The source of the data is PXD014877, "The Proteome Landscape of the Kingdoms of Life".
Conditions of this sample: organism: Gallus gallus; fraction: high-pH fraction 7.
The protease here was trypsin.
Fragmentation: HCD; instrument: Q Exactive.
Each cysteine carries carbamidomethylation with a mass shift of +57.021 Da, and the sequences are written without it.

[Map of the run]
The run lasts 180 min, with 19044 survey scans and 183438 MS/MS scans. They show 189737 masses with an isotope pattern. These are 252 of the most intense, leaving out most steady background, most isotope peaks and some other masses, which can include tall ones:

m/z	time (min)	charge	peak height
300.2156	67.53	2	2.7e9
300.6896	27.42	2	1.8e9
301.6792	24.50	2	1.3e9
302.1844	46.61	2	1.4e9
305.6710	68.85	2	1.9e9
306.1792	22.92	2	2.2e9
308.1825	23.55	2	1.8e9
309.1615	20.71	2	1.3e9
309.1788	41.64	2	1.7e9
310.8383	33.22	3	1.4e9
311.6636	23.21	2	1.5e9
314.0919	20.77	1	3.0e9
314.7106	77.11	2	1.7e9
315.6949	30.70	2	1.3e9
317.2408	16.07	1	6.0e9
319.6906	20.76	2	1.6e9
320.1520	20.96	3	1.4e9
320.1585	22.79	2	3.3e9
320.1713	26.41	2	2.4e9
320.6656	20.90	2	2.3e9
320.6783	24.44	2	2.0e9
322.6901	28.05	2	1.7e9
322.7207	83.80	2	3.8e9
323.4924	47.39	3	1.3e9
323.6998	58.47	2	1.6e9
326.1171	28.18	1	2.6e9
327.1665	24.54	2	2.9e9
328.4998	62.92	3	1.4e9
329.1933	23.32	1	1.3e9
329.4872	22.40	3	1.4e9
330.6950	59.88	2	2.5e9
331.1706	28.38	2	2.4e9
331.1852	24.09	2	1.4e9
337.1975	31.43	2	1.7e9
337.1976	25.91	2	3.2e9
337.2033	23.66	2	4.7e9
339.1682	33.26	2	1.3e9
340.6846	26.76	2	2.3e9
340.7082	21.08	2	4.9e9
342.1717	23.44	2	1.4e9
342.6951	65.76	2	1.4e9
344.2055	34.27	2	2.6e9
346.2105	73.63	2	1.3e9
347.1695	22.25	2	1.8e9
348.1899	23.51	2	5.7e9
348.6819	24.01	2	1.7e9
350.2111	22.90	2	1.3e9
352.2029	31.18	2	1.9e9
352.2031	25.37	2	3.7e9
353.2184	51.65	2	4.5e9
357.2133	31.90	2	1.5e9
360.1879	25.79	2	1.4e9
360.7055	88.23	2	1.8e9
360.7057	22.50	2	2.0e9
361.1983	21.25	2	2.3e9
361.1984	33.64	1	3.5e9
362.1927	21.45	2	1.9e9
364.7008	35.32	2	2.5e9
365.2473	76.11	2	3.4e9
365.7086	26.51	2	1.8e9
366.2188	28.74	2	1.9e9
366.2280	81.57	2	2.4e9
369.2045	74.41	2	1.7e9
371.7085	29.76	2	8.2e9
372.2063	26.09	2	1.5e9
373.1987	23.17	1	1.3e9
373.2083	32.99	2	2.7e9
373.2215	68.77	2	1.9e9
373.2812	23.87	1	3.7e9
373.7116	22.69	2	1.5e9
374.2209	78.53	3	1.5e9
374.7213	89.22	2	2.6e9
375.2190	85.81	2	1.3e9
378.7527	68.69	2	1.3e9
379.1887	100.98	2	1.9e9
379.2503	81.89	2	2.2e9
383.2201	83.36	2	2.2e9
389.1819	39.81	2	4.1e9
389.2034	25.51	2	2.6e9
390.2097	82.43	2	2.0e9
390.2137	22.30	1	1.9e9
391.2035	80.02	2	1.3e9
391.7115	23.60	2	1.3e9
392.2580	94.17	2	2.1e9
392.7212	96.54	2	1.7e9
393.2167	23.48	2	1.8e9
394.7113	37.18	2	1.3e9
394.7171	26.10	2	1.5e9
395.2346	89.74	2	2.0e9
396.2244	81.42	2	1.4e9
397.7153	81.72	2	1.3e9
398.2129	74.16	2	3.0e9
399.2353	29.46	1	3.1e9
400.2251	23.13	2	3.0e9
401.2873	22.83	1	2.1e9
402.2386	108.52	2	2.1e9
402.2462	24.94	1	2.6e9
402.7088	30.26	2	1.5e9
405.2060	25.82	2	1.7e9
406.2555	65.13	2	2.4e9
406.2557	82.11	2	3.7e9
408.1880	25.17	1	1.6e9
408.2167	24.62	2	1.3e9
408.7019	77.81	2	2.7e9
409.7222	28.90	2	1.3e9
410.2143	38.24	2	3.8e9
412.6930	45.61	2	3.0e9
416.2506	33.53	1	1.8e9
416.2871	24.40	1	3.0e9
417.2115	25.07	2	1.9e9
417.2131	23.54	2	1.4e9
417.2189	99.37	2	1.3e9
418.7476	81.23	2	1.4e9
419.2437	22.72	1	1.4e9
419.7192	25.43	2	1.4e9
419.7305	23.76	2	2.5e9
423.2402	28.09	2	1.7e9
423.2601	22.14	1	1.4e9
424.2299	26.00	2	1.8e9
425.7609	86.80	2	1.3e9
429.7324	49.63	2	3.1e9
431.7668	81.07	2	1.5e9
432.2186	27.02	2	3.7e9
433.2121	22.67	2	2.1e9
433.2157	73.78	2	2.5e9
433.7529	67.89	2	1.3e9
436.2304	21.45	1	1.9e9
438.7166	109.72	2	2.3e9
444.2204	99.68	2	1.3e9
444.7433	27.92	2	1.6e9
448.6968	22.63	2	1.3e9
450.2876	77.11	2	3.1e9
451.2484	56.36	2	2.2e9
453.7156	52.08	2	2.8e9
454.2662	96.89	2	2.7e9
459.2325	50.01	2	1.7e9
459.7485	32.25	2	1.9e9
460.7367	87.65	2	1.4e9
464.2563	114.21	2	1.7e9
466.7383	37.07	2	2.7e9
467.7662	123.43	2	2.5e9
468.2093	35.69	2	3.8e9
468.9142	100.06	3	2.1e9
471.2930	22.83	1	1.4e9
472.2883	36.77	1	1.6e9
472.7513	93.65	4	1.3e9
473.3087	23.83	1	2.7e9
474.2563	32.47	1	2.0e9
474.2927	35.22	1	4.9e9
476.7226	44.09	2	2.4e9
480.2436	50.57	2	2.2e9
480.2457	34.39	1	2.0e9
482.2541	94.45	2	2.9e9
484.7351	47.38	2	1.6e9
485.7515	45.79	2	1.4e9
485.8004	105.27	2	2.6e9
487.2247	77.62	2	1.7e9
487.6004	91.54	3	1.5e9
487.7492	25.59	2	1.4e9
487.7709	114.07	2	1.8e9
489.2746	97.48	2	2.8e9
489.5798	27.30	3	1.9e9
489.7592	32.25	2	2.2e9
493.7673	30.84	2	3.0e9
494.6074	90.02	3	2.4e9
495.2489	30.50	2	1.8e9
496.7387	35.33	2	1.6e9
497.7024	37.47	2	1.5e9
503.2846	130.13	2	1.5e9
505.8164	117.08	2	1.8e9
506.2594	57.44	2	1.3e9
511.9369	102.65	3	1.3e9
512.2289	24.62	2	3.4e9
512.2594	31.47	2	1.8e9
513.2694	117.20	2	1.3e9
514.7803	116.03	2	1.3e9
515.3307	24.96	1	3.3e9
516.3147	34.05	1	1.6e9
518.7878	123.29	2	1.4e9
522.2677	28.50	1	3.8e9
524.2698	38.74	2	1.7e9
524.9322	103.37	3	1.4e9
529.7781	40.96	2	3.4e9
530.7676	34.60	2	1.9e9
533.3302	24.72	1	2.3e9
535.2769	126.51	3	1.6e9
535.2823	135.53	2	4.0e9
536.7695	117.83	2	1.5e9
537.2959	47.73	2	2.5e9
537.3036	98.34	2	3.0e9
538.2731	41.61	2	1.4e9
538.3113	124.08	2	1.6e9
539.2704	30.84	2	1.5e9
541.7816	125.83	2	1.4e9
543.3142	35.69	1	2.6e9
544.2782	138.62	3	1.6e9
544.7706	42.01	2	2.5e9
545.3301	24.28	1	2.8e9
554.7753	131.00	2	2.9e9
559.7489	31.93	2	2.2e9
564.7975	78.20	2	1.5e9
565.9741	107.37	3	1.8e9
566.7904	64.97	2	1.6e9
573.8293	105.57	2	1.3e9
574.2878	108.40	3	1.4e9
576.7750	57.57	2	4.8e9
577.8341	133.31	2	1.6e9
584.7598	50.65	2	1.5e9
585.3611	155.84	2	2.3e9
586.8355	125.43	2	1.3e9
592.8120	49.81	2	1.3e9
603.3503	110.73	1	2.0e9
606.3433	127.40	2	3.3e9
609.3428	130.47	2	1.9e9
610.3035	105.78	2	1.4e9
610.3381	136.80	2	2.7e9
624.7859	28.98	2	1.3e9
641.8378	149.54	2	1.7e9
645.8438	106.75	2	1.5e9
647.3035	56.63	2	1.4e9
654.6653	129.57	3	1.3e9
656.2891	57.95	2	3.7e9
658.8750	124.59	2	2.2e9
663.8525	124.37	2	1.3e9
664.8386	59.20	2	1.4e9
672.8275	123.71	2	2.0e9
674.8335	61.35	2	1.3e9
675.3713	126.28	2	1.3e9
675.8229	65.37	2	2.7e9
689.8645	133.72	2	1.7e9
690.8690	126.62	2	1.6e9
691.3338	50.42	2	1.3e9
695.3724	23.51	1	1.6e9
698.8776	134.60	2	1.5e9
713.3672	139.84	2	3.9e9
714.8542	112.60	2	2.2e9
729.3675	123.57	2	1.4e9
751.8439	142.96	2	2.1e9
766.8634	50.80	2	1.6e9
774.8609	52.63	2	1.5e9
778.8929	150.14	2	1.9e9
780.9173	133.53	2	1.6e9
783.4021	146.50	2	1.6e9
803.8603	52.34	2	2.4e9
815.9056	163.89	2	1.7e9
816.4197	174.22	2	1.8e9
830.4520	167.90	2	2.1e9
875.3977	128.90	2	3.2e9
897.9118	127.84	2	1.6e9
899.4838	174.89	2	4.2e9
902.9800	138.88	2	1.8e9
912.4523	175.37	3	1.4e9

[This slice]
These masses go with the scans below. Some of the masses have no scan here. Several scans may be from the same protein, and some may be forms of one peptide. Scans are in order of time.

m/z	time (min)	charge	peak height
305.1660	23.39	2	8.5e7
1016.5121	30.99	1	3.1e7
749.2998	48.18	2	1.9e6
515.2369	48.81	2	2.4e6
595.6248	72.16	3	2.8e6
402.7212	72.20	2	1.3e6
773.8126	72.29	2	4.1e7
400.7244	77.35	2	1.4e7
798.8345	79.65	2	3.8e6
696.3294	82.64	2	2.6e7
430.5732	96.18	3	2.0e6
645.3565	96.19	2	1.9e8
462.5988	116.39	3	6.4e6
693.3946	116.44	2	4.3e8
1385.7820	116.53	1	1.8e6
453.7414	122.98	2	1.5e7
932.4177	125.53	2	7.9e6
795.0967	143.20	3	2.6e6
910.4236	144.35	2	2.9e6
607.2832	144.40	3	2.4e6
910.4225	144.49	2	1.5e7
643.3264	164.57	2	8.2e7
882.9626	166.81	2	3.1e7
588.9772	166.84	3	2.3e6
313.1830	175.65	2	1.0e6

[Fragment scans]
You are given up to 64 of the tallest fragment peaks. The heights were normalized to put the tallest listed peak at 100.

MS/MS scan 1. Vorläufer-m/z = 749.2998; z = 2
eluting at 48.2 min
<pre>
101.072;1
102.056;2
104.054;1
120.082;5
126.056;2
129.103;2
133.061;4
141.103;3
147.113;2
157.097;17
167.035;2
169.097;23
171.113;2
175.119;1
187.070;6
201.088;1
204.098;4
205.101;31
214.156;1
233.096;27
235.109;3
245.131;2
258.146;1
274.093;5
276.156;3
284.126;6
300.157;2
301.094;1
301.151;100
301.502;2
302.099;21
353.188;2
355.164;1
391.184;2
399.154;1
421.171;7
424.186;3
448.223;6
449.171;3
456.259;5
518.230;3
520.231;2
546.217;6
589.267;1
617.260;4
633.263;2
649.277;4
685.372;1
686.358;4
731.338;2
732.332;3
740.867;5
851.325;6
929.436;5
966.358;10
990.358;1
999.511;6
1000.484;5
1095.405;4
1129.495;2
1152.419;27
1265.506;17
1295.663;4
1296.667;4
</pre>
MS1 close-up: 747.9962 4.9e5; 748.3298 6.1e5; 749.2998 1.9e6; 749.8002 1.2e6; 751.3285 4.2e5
Shortlist:
#1 TMLGEDSDEEDEK (99%)
What each peak is: 102.056 imm E, 104.054 imm M, 129.103 y1-H2O, 147.113 y1, 205.101 a2, 233.096 b2, 258.146 y2-H2O, 276.156 y2, 300.157 internal LGE, 302.099 internal GED, 391.184 y3, 520.231 y4, 633.263 y11++, 649.277 y5, 851.325 y7, 966.358 y8, 1095.405 y9, 1152.419 y10, 1265.506 y11

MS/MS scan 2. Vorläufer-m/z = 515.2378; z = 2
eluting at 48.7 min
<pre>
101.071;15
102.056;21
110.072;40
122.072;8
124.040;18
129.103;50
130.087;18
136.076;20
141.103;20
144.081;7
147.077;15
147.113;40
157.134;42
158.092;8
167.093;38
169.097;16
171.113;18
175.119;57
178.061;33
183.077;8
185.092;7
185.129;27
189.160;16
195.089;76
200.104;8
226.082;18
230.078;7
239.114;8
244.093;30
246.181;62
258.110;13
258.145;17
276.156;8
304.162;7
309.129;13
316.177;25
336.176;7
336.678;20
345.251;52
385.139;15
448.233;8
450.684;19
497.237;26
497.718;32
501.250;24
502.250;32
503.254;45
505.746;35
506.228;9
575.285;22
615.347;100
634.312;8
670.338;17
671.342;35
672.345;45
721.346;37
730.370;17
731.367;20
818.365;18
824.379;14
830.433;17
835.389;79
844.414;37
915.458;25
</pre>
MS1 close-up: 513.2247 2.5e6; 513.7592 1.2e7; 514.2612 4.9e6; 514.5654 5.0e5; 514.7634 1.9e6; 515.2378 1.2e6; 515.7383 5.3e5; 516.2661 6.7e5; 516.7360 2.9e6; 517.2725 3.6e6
Shortlist:
#1 GHNSWLCR (99%)
What each peak is: 110.072 imm H, 158.092 y1-NH3, 167.093 a2, 175.119 y1, 195.089 b2, 309.129 b3, 448.233 y3, 501.250 internal NSWL, 506.228 precursor-H2O++, 634.312 y4, 721.346 y5, 818.365 y6-NH3, 835.389 y6

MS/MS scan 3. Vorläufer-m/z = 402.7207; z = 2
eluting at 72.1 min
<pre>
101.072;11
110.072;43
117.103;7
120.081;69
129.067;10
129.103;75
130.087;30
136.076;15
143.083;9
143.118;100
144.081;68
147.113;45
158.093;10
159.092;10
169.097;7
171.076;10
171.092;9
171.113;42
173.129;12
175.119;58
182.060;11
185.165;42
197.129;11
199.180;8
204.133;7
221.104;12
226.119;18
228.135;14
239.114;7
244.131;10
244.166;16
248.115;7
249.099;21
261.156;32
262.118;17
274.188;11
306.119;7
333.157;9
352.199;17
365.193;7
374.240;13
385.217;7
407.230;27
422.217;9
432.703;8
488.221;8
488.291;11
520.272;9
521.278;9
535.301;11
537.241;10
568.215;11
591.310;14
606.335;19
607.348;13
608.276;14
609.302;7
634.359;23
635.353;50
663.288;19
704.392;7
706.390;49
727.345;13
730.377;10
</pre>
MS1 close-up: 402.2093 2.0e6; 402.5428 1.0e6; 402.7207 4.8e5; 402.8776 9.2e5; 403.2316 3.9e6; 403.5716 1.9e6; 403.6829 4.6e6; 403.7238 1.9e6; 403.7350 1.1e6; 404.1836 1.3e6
Shortlist:
#1 TPALW[Trp->Kynurenin]GR (40%)
#2 KDDAIGGK isolated at M+1 (15%)
More than one sequence is compatible with the scan.
What each peak is, taking the likeliest candidate: 158.093 y1-NH3, 159.092 imm W, 171.113 a2, 175.119 y1, 352.199 y6++, 422.217 y3, 535.301 y4, 606.335 y5

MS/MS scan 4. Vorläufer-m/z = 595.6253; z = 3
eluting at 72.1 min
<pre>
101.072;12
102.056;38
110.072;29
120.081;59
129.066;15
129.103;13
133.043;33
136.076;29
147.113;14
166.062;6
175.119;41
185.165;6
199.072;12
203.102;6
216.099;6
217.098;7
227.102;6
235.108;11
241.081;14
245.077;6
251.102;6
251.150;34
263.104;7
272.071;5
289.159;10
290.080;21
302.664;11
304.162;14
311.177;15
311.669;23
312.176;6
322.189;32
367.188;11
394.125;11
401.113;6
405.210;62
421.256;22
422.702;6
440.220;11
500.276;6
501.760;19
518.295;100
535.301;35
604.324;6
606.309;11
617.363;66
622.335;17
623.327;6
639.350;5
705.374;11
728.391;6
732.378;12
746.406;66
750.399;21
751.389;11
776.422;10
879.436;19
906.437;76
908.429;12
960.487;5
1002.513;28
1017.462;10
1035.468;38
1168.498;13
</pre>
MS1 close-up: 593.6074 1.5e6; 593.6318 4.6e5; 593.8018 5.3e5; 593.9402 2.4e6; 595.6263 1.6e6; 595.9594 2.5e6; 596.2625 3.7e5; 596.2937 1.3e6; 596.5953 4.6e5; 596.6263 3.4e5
Shortlist:
#1 LHAVNSQECEVLTER (99%)
What each peak is: 101.072 imm Q, 102.056 imm E, 110.072 imm H, 133.043 imm C(cam), 175.119 y1, 216.099 internal SQ, 251.150 b2, 272.071 internal EC-H2O, 290.080 internal EC, 302.664 b6-H2O++, 304.162 y2, 311.669 b6++, 322.189 b3, 367.188 b7-NH3++, 405.210 y3, 421.256 b4, 440.220 b8++, 500.276 y4-H2O, 518.295 y4, 535.301 b5, 604.324 b6-H2O, 617.363 y5, 622.335 b6, 728.391 y6-H2O, 732.378 b7-H2O, 746.406 y6, 750.399 b7, 879.436 b8, 906.437 y7, 1017.462 y8-H2O, 1035.468 y8, 1168.498 b10

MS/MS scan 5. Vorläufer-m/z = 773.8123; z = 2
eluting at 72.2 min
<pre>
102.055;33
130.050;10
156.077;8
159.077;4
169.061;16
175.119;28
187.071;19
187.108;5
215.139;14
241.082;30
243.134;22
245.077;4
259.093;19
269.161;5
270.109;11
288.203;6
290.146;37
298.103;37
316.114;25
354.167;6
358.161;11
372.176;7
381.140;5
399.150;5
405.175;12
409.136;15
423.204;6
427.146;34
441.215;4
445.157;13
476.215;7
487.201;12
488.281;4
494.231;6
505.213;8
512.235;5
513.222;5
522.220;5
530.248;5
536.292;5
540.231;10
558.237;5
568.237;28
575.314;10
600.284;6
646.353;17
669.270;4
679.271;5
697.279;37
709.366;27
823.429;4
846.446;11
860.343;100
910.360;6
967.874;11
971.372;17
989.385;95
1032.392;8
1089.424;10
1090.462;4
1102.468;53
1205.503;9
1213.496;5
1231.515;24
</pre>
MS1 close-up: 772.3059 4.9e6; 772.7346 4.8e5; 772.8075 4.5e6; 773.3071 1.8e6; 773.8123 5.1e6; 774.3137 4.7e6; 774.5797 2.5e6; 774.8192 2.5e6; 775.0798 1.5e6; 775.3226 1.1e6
Shortlist:
#1 EGEELEYEYDDR (99%)
What each peak is: 102.055 a1, 159.077 a2, 169.061 b2-H2O, 175.119 y1, 187.071 b2, 215.139 internal EL-CO, 241.082 internal EE-H2O, 243.134 internal EL, 259.093 internal EE, 290.146 y2, 298.103 b3-H2O, 316.114 b3, 354.167 internal EEL-H2O, 372.176 internal EEL, 405.175 y3, 427.146 b4-H2O, 445.157 b4, 530.248 a5, 540.231 b5-H2O, 558.237 b5, 568.237 y4, 669.270 b6-H2O, 679.271 y5-H2O, 697.279 y5, 860.343 y6, 971.372 y7-H2O, 989.385 y7, 1102.468 y8, 1213.496 y9-H2O, 1231.515 y9

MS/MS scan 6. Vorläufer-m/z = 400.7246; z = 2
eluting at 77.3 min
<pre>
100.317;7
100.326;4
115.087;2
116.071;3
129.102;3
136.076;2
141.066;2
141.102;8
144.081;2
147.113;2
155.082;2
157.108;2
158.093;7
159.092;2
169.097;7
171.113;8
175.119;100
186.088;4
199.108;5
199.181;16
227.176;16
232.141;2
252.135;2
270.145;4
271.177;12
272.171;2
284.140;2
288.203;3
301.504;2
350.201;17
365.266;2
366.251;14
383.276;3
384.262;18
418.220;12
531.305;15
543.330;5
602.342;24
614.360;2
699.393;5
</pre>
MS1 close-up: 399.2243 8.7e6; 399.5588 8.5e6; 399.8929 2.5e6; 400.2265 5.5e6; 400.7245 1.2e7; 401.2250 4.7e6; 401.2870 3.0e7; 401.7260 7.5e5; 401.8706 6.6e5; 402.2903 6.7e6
Shortlist:
#1 TPALWGR (95%)
What each peak is: 141.102 internal PA-CO, 157.108 y1-H2O, 158.093 y1-NH3, 159.092 imm W, 169.097 internal PA, 171.113 a2, 175.119 y1, 199.108 b2, 232.141 y2, 252.135 b3-H2O, 270.145 b3, 350.201 y6++, 418.220 y3, 531.305 y4, 602.342 y5, 699.393 y6

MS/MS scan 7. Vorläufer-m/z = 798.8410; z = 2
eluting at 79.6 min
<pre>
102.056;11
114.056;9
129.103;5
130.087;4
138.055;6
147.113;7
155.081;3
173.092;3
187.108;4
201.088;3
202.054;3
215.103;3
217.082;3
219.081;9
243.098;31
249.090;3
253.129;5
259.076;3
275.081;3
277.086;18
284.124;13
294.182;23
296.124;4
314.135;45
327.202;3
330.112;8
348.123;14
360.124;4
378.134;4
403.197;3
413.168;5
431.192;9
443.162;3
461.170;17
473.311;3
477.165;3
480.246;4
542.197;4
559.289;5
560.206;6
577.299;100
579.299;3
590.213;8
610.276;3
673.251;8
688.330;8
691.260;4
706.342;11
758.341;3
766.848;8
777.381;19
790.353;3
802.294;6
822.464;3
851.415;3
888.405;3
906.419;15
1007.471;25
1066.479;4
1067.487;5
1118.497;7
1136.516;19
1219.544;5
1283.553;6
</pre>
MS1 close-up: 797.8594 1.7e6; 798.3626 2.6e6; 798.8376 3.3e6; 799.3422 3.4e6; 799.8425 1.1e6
Shortlist:
#1 [Acetyl]-AEAM[Oxidation]ETEAEPGEFK (99%)
What each peak is: 102.056 imm E, 114.056 b1, 129.103 y1-H2O, 130.087 y1-NH3, 147.113 y1, 155.081 internal PG, 173.092 internal EA-CO, 201.088 internal EA, 215.103 a2, 219.081 internal AM[Oxidation], 243.098 b2, 249.090 internal M[Oxidation]E-CO, 259.076 internal M[Oxidation]E-H2O, 277.086 internal M[Oxidation]E, 284.124 internal EPG, 294.182 y2, 296.124 b3-H2O, 314.135 b3, 330.112 internal EAM[Oxidation]-H2O, 348.123 internal EAM[Oxidation], 360.124 internal M[Oxidation]ET-H2O, 378.134 internal M[Oxidation]ET, 413.168 internal EPGE, 431.192 internal PGEF, 443.162 b4-H2O, 461.170 b4, 477.165 internal EAM[Oxidation]E, 480.246 y4, 559.289 y5-H2O, 577.299 y5, 590.213 b5, 673.251 b6-H2O, 688.330 y6-H2O, 691.260 b6, 706.342 y6, 777.381 y7, 802.294 b7-H2O, 888.405 y8-H2O, 906.419 y8, 1007.471 y9, 1118.497 y10-H2O, 1136.516 y10, 1219.544 y11-CH4SO, 1283.553 y11

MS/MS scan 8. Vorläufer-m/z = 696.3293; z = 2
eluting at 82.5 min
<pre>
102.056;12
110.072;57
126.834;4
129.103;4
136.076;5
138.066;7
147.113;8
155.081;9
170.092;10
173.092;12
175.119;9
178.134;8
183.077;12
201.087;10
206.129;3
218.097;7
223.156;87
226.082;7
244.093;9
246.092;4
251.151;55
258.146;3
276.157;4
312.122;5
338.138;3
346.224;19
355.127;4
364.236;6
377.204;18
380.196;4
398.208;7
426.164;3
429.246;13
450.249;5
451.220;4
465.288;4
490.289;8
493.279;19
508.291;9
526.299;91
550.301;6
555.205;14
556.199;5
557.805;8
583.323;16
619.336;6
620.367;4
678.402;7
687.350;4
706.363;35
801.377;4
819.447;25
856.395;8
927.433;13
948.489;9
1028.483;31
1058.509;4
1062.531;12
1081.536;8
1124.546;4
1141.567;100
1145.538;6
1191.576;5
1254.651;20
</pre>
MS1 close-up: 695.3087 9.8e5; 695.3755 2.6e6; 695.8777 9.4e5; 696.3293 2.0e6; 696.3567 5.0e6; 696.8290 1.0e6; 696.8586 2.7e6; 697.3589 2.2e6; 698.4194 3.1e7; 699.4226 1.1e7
Shortlist:
#1 EAENELSEITEK (99%)
What each peak is: 102.056 a1, 129.103 y1-H2O, 147.113 y1, 173.092 a2, 183.077 b2-H2O, 201.087 b2, 258.146 y2-H2O, 276.157 y2, 312.122 b3-H2O, 377.204 y3, 426.164 b4-H2O, 490.289 y4, 555.205 b5-H2O, 619.336 y5, 706.363 y6, 819.447 y7, 948.489 y8, 1062.531 y9, 1191.576 y10
Probably co-isolated: HILTANYEFQR (2+, m/z 696.36): 175.119 y1, 251.151 b2, 364.236 b3, 450.249 y3, 856.395 y6, 927.433 y7, 1028.483 y8, 1141.567 y9, 1254.651 y10

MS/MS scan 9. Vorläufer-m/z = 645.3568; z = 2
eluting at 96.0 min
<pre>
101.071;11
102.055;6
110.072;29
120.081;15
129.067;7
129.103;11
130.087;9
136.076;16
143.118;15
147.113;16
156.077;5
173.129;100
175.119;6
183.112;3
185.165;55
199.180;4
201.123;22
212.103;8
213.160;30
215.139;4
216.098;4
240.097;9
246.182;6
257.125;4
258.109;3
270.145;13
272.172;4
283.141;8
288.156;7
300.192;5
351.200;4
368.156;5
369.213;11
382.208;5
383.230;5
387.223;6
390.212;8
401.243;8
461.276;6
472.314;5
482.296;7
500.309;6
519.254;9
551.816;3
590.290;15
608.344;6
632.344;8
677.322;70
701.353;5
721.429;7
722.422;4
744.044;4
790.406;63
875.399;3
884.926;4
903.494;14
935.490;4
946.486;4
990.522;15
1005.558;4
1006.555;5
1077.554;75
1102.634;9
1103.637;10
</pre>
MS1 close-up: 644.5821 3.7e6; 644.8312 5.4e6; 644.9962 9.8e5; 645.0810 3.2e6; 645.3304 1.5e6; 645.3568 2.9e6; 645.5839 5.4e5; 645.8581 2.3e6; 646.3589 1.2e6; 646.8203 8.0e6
Shortlist:
#1 LVSSLISAESAGR (99%)
What each peak is: 101.071 internal AG-CO, 102.055 imm E, 129.067 internal AG, 173.129 internal SL-CO, 175.119 y1, 183.112 internal SL-H2O, 185.165 a2, 201.123 internal SL, 213.160 b2, 216.098 internal SAG, 270.145 internal SSL-H2O, 288.156 internal SSL, 300.192 b3, 369.213 b4-H2O, 387.223 b4, 390.212 y4, 401.243 internal SSLI, 472.314 a5, 482.296 b5-H2O, 500.309 b5, 519.254 y5, 590.290 y6, 677.322 y7, 790.406 y8, 903.494 y9, 990.522 y10, 1077.554 y11

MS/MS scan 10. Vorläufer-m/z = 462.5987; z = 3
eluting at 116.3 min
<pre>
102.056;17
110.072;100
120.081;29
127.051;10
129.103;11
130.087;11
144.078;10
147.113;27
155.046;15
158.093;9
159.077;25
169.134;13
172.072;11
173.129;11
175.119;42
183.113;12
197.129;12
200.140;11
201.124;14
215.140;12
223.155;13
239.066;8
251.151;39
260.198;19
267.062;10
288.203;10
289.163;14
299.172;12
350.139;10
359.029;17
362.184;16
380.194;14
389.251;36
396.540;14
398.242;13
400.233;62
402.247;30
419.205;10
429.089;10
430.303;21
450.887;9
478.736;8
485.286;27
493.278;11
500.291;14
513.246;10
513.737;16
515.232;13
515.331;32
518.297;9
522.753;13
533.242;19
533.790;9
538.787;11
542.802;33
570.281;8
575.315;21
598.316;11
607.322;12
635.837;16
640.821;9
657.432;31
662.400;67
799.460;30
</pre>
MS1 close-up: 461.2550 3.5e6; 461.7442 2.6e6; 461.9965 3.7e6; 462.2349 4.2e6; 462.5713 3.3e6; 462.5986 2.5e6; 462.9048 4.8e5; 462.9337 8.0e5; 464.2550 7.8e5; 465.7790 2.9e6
Shortlist:
#1 VTCTAPVNIAVIK (90%)
What each peak is: 129.103 y1-H2O, 130.087 y1-NH3, 147.113 y1, 173.129 a2, 183.113 b2-H2O, 201.124 b2, 260.198 y2, 430.303 y4, 515.232 b5-H2O, 533.242 b5, 657.432 y6

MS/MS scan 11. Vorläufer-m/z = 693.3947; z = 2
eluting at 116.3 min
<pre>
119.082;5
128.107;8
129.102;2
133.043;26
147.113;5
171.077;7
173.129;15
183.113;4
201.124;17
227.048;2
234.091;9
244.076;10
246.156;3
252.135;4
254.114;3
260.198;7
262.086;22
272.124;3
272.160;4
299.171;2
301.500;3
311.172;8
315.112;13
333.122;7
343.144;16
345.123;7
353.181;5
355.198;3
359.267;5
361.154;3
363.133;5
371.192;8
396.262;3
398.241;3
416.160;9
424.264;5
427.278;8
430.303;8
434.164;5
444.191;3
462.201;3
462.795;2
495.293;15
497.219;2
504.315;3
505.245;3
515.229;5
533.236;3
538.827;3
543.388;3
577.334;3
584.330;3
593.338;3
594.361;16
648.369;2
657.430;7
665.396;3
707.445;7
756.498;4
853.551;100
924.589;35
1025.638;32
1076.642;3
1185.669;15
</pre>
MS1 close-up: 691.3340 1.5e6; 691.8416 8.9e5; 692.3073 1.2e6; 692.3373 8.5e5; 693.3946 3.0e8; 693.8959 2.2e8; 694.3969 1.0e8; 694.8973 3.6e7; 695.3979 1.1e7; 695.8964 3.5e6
Same neutral mass as scan 10, in a different charge state and at about the same time. Recurring here: that scan's b2, b5, y1, y2, y4 and y6.
Shortlist:
#1 VTCTAPVNIAVIK (99%)
What each peak is: 129.102 y1-H2O, 133.043 imm C(cam), 147.113 y1, 173.129 a2, 183.113 b2-H2O, 201.124 b2, 234.091 internal TC-CO, 244.076 internal TC-H2O, 260.198 y2, 262.086 internal TC, 299.171 internal NIA, 311.172 internal PVN, 315.112 internal CTA-H2O, 333.122 internal CTA, 343.144 b3-H2O, 345.123 internal TCT-H2O, 359.267 y3, 361.154 b3, 363.133 internal TCT, 398.241 internal VNIA, 427.278 y8++, 430.303 y4, 444.191 b4-H2O, 462.201 b4, 462.795 y9++, 495.293 internal PVNIA, 504.315 y10-H2O++, 505.245 a5, 515.229 b5-H2O, 533.236 b5, 543.388 y5, 584.330 y11-H2O++, 593.338 y11++, 594.361 internal PVNIAV, 657.430 y6, 756.498 y7, 853.551 y8, 924.589 y9, 1025.638 y10, 1185.669 y11

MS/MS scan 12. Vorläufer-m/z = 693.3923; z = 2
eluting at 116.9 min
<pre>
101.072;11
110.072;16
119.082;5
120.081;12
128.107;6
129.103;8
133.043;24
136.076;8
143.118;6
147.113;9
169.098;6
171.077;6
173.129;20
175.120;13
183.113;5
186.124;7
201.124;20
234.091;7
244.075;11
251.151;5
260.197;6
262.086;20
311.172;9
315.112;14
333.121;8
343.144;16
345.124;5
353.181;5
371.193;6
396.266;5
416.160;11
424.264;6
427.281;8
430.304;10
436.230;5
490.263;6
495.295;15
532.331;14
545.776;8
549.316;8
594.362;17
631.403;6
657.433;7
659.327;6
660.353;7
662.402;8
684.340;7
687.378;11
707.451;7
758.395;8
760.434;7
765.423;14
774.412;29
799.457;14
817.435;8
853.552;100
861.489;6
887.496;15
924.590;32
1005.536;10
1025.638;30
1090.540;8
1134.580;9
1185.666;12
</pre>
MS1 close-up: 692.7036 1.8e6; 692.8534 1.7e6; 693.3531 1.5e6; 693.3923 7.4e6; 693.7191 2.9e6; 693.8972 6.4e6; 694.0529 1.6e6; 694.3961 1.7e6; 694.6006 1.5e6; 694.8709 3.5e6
Same neutral mass as scan 10, at another charge. Shared peaks include that scan's b2, y1, y2, y4 and y6.
Shortlist:
#1 VTCTAPVNIAVIK (99%)
What each peak is: 129.103 y1-H2O, 133.043 imm C(cam), 147.113 y1, 173.129 a2, 183.113 b2-H2O, 201.124 b2, 260.197 y2, 311.172 internal PVN, 315.112 internal CTA-H2O, 333.121 internal CTA, 343.144 b3-H2O, 427.281 y8++, 430.304 y4, 495.295 internal PVNIA, 594.362 internal PVNIAV, 657.433 y6, 853.552 y8, 924.590 y9, 1025.638 y10, 1185.666 y11

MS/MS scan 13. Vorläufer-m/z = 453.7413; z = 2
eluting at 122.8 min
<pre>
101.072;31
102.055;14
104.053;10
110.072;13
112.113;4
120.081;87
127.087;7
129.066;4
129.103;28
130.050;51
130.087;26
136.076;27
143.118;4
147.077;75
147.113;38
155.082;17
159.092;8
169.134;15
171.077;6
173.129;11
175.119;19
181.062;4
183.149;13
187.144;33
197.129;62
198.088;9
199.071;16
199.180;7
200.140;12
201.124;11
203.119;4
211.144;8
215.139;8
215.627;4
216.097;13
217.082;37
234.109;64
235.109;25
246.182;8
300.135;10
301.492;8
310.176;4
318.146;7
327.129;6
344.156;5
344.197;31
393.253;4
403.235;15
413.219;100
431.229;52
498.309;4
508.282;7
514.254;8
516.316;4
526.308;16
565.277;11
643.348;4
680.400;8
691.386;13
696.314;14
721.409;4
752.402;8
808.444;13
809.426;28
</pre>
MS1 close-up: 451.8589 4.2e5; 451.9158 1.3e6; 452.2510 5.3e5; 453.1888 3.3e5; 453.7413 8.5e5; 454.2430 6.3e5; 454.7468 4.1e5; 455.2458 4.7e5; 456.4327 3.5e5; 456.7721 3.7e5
Shortlist:
#1 PGMLDFVK (85%)
What each peak is: 104.053 imm M, 120.081 imm F, 127.087 a2, 129.103 y1-H2O, 130.087 y1-NH3, 147.113 y1, 155.082 b2, 246.182 y2, 393.253 y3, 508.282 y4, 752.402 y6, 809.426 y7

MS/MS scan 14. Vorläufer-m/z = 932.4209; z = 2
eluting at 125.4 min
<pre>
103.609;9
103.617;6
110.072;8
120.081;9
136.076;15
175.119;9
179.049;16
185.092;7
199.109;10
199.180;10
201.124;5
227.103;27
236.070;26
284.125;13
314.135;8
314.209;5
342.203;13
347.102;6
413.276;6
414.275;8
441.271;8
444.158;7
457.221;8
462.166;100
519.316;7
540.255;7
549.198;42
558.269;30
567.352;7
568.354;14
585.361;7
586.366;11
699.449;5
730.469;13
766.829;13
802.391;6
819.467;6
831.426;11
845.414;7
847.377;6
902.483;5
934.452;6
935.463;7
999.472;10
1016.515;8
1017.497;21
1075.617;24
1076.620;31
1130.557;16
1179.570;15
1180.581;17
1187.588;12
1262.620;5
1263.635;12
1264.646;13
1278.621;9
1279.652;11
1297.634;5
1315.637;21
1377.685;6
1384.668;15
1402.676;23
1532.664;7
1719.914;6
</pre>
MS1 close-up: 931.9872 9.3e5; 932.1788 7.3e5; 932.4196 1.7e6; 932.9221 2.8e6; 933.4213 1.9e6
Shortlist:
#1 ATFHTPFSQLGQSPEGC (99%)
What each peak is: 110.072 imm H, 120.081 imm F, 179.049 y1, 185.092 internal SP, 199.109 internal TP, 227.103 internal PE, 236.070 y2, 284.125 internal PEG, 314.135 internal SPE, 347.102 y3-H2O, 444.158 y4-H2O, 457.221 b4, 462.166 y4, 540.255 b5-H2O, 549.198 y5, 558.269 b5, 802.391 b7, 999.472 b9-H2O, 1130.557 b10, 1187.588 b11, 1297.634 b12-H2O, 1315.637 b12, 1384.668 b13-H2O, 1402.676 b13

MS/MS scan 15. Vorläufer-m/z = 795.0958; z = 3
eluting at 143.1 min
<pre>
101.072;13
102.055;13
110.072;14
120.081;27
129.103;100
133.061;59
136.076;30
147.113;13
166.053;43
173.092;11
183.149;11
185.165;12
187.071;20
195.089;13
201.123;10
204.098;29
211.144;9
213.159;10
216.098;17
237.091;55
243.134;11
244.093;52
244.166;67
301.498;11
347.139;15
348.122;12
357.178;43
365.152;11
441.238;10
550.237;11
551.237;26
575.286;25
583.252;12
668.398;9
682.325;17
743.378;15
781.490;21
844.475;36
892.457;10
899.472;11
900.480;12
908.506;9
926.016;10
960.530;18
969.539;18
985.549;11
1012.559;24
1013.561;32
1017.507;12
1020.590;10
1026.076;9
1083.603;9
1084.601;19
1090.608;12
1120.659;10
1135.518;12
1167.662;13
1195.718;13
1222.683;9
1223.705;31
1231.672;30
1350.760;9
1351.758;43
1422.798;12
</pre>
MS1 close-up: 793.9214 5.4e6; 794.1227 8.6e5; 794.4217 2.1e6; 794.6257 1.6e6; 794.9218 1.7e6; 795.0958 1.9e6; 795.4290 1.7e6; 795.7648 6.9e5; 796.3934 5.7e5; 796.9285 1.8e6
Shortlist:
#1 LVKPTELPELKPPTGSYSLEAN (99%)
What each peak is: 102.055 imm E, 133.061 y1, 136.076 imm Y, 185.165 a2, 187.071 y2-NH3, 204.098 y2, 211.144 b4-NH3++, 213.159 b2, 441.238 internal PTEL, 668.398 b6, 781.490 b7, 844.475 b16++, 926.016 b17++, 960.530 b18-H2O++, 969.539 b18++, 1026.076 b19++, 1090.608 b20++, 1120.659 b10, 1135.518 y11

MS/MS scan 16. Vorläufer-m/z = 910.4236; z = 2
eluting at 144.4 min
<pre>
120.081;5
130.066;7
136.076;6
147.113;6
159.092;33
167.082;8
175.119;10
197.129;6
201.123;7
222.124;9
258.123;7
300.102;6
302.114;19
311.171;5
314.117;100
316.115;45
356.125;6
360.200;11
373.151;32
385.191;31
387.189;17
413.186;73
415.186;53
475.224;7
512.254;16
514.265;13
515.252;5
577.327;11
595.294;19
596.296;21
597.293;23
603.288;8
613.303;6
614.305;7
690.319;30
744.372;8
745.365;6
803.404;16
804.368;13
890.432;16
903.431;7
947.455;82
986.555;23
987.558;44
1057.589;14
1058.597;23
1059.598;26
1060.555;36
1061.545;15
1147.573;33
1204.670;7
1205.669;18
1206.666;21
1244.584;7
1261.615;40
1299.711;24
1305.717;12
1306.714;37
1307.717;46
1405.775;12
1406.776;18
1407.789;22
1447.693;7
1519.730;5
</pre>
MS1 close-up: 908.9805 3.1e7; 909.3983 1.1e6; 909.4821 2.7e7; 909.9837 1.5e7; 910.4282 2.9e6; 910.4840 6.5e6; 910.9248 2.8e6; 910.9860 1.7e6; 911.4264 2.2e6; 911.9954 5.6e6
Shortlist:
#1 WDAWNSLGSLSQDNAR (99%)
What each peak is: 159.092 imm W, 175.119 y1, 302.114 b2, 360.200 y3, 373.151 b3, 475.224 y4, 603.288 y5, 690.319 y6, 803.404 y7, 890.432 y8, 947.455 y9, 1147.573 y11, 1244.584 y12-NH3, 1261.615 y12, 1447.693 y13

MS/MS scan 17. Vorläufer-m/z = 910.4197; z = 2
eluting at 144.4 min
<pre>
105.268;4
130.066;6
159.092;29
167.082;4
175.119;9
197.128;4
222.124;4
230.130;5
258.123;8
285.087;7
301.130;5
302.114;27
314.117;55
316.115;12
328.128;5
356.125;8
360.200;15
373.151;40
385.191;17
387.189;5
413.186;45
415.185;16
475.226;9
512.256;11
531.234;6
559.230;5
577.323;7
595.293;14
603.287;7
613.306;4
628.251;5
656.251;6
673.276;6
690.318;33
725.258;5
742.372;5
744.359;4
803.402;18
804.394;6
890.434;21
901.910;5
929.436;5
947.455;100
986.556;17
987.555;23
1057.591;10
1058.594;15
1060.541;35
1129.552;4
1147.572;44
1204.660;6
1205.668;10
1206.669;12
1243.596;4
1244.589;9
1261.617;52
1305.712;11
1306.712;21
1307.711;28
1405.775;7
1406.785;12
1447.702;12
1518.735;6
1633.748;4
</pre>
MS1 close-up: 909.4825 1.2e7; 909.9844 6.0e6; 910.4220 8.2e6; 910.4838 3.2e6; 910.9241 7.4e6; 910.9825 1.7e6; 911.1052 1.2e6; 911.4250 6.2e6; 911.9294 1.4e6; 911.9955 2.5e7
The same precursor as scan 16 and at about the same time. Shared peaks include that scan's y5, y6, y7, y8, y9, y11, y12 and y13.
Shortlist:
#1 WDAWNSLGSLSQDNAR (99%)
What each peak is: 159.092 imm W, 175.119 y1, 230.130 internal AW-CO, 258.123 internal AW, 301.130 internal WN, 302.114 b2, 360.200 y3, 373.151 b3, 475.226 y4, 531.234 a4, 559.230 b4, 603.287 y5, 656.251 b5-NH3, 673.276 b5, 690.318 y6, 803.402 y7, 890.434 y8, 901.910 precursor-NH3++, 947.455 y9, 1060.541 y10, 1129.552 y11-H2O, 1147.572 y11, 1243.596 y12-H2O, 1244.589 y12-NH3, 1261.617 y12, 1447.702 y13, 1518.735 y14, 1633.748 y15

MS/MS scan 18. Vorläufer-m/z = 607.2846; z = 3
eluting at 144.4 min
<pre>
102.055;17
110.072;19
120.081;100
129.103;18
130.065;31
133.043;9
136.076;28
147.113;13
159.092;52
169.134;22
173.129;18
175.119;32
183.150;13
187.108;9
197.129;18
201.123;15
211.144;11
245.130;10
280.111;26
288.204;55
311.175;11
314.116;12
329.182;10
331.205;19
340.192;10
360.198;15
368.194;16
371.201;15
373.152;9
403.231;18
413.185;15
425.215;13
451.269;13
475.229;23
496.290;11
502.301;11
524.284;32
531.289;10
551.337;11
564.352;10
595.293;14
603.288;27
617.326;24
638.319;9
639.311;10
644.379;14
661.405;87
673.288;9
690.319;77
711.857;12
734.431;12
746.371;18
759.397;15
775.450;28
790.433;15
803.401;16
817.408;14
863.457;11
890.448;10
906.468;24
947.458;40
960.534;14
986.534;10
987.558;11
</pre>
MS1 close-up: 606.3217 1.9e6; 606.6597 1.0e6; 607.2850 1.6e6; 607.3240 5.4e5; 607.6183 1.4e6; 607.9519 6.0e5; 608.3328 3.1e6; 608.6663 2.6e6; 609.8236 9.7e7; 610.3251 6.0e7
Same neutral mass as scan 16, in a different charge state and at about the same time. The peaks in common include that scan's b3, y1, y3, y4, y5, y6, y7 and y9.
Shortlist:
#1 WDAWNSLGSLSQDNAR (99%)
What each peak is: 159.092 imm W, 175.119 y1, 311.175 internal LSQ-H2O, 329.182 internal LSQ, 360.198 y3, 373.152 b3, 475.229 y4, 603.288 y5, 673.288 y6-NH3, 690.319 y6, 803.401 y7, 947.458 y9

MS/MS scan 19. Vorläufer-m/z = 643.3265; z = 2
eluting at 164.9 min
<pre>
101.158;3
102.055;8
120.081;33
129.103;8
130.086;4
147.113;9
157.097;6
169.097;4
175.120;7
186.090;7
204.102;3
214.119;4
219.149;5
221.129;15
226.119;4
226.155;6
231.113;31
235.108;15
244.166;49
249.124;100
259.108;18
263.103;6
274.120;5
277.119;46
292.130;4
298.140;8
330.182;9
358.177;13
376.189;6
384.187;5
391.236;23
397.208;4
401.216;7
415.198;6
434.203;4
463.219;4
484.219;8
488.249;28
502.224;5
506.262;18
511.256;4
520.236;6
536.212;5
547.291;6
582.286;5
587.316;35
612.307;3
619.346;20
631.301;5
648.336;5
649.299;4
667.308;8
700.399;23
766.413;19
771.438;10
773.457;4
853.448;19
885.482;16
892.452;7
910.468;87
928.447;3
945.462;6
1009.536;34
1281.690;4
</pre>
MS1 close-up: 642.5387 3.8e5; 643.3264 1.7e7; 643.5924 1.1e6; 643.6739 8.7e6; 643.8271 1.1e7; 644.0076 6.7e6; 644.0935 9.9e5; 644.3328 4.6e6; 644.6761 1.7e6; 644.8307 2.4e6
Shortlist:
#1 EFVGSFIDFPK (99%)
What each peak is: 102.055 a1, 120.081 imm F, 129.103 y1-H2O, 130.086 y1-NH3, 147.113 y1, 157.097 internal VG, 226.155 y2-H2O, 235.108 internal SF, 244.166 y2, 249.124 a2, 259.108 b2-H2O, 263.103 internal DF, 274.120 internal GSF-H2O, 277.119 b2, 292.130 internal GSF, 358.177 b3-H2O, 376.189 b3, 391.236 y3, 415.198 b4-H2O, 463.219 internal SFID, 488.249 y4-H2O, 506.262 y4, 520.236 b5, 619.346 y5, 649.299 b6-H2O, 667.308 b6, 766.413 y6, 853.448 y7, 892.452 y8-H2O, 910.468 y8, 1009.536 y9

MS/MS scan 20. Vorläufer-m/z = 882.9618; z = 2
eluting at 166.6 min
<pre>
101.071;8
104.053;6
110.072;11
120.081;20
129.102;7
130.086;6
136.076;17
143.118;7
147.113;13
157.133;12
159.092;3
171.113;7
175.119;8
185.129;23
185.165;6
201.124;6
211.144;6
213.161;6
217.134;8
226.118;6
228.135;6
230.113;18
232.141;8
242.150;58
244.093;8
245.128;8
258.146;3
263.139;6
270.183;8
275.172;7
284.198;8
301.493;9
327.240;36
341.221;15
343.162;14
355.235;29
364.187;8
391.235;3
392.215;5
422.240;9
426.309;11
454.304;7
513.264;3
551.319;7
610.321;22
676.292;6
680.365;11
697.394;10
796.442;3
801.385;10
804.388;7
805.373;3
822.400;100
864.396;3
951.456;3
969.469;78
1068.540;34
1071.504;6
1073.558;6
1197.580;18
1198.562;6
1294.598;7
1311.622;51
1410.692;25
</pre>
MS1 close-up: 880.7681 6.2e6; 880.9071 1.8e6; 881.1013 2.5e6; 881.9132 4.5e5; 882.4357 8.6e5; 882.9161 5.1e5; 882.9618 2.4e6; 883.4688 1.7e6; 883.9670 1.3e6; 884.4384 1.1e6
Shortlist:
#1 ALGLVNEVFPDSTFQK (99%)
What each peak is: 101.071 imm Q, 120.081 imm F, 129.102 y1-H2O, 130.086 y1-NH3, 143.118 internal LG-CO, 147.113 y1, 157.133 a2, 171.113 internal LG, 185.129 b2, 185.165 internal LV-CO, 213.161 internal LV, 217.134 internal FP-CO, 242.150 b3, 244.093 internal NE, 245.128 internal FP, 258.146 y2-NH3, 270.183 internal GLV, 275.172 y2, 284.198 internal LGL, 327.240 a4, 343.162 internal VNE, 355.235 b4, 422.240 y3, 426.309 a5, 454.304 b5, 551.319 b6-NH3, 610.321 y5, 676.292 internal PDSTFQ, 680.365 b7-NH3, 697.394 b7, 804.388 y7-H2O, 805.373 y7-NH3, 822.400 y7, 951.456 y8-H2O, 969.469 y8, 1068.540 y9, 1197.580 y10, 1294.598 y11-NH3, 1311.622 y11, 1410.692 y12

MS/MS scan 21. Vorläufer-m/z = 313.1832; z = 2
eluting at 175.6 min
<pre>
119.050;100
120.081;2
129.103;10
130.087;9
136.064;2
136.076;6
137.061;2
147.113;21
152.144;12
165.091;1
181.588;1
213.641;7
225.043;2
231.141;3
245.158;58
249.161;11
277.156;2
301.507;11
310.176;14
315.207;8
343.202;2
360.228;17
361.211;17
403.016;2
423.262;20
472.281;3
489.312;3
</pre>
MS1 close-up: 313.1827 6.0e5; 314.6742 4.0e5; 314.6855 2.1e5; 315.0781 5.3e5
Shortlist: unassigned

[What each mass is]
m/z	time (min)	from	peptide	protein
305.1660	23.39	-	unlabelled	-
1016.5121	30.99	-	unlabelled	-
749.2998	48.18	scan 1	TMLGEDSDEEDEK	SLC4A1AP
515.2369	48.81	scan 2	GHNSWLCR	SLC4A1AP
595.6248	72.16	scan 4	LHAVNSQECEVLTER	ECI2
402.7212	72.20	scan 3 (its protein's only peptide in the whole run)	TPALW[Trp->Kynurenin]GR (only a guess)	Granulin precursor (A0A8V0ZVA9), if the peptide is right (rests on one peptide)
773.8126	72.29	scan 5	EGEELEYEYDDR	SLC4A1AP
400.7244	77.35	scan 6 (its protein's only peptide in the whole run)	TPALWGR	Granulin precursor (A0A8V0ZVA9) (rests on one peptide)
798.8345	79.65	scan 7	[Acetyl]-AEAM[Oxidation]ETEAEPGEFK	SLC4A1AP
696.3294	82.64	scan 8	EAENELSEITEK	SLC4A1AP
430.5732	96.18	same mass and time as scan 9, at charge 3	LVSSLISAESAGR	ECI2
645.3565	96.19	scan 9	LVSSLISAESAGR	ECI2
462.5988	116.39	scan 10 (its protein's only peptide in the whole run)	VTCTAPVNIAVIK	MVD (rests on one peptide)
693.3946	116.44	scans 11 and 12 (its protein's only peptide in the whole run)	VTCTAPVNIAVIK	MVD (rests on one peptide)
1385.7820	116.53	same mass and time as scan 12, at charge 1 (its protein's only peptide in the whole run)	VTCTAPVNIAVIK	MVD (rests on one peptide)
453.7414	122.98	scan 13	PGMLDFVK	ECI2
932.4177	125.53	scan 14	ATFHTPFSQLGQSPEGC	ECI2
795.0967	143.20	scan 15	LVKPTELPELKPPTGSYSLEAN	SLC4A1AP
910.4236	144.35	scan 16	WDAWNSLGSLSQDNAR	ECI2
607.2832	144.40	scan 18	WDAWNSLGSLSQDNAR	ECI2
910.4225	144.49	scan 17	WDAWNSLGSLSQDNAR	ECI2
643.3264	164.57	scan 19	EFVGSFIDFPK	ECI2
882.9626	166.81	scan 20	ALGLVNEVFPDSTFQK	ECI2
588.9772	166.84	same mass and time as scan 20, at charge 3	ALGLVNEVFPDSTFQK	ECI2
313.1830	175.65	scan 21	unlabelled	-

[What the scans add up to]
- Scans 1, 2, 5, 7, 8 and 15: 6 peptides of Solute carrier family 4 member 1 adaptor protein (SLC4A1AP, A0A8V0ZCH4). These scans cover residues 2-15, 203-215, 275-294, 402-413 and 471-492 of its 689 residues.
- Scans 4, 9, 13, 14, 16, 17, 18, 19 and 20: 7 peptides of Enoyl-CoA delta isomerase 2 (ECI2, A0A8V0YAB8). These scans cover residues 88-95, 99-114, 120-132, 233-243, 273-289, 320-335 and 367-381 of its 401 residues.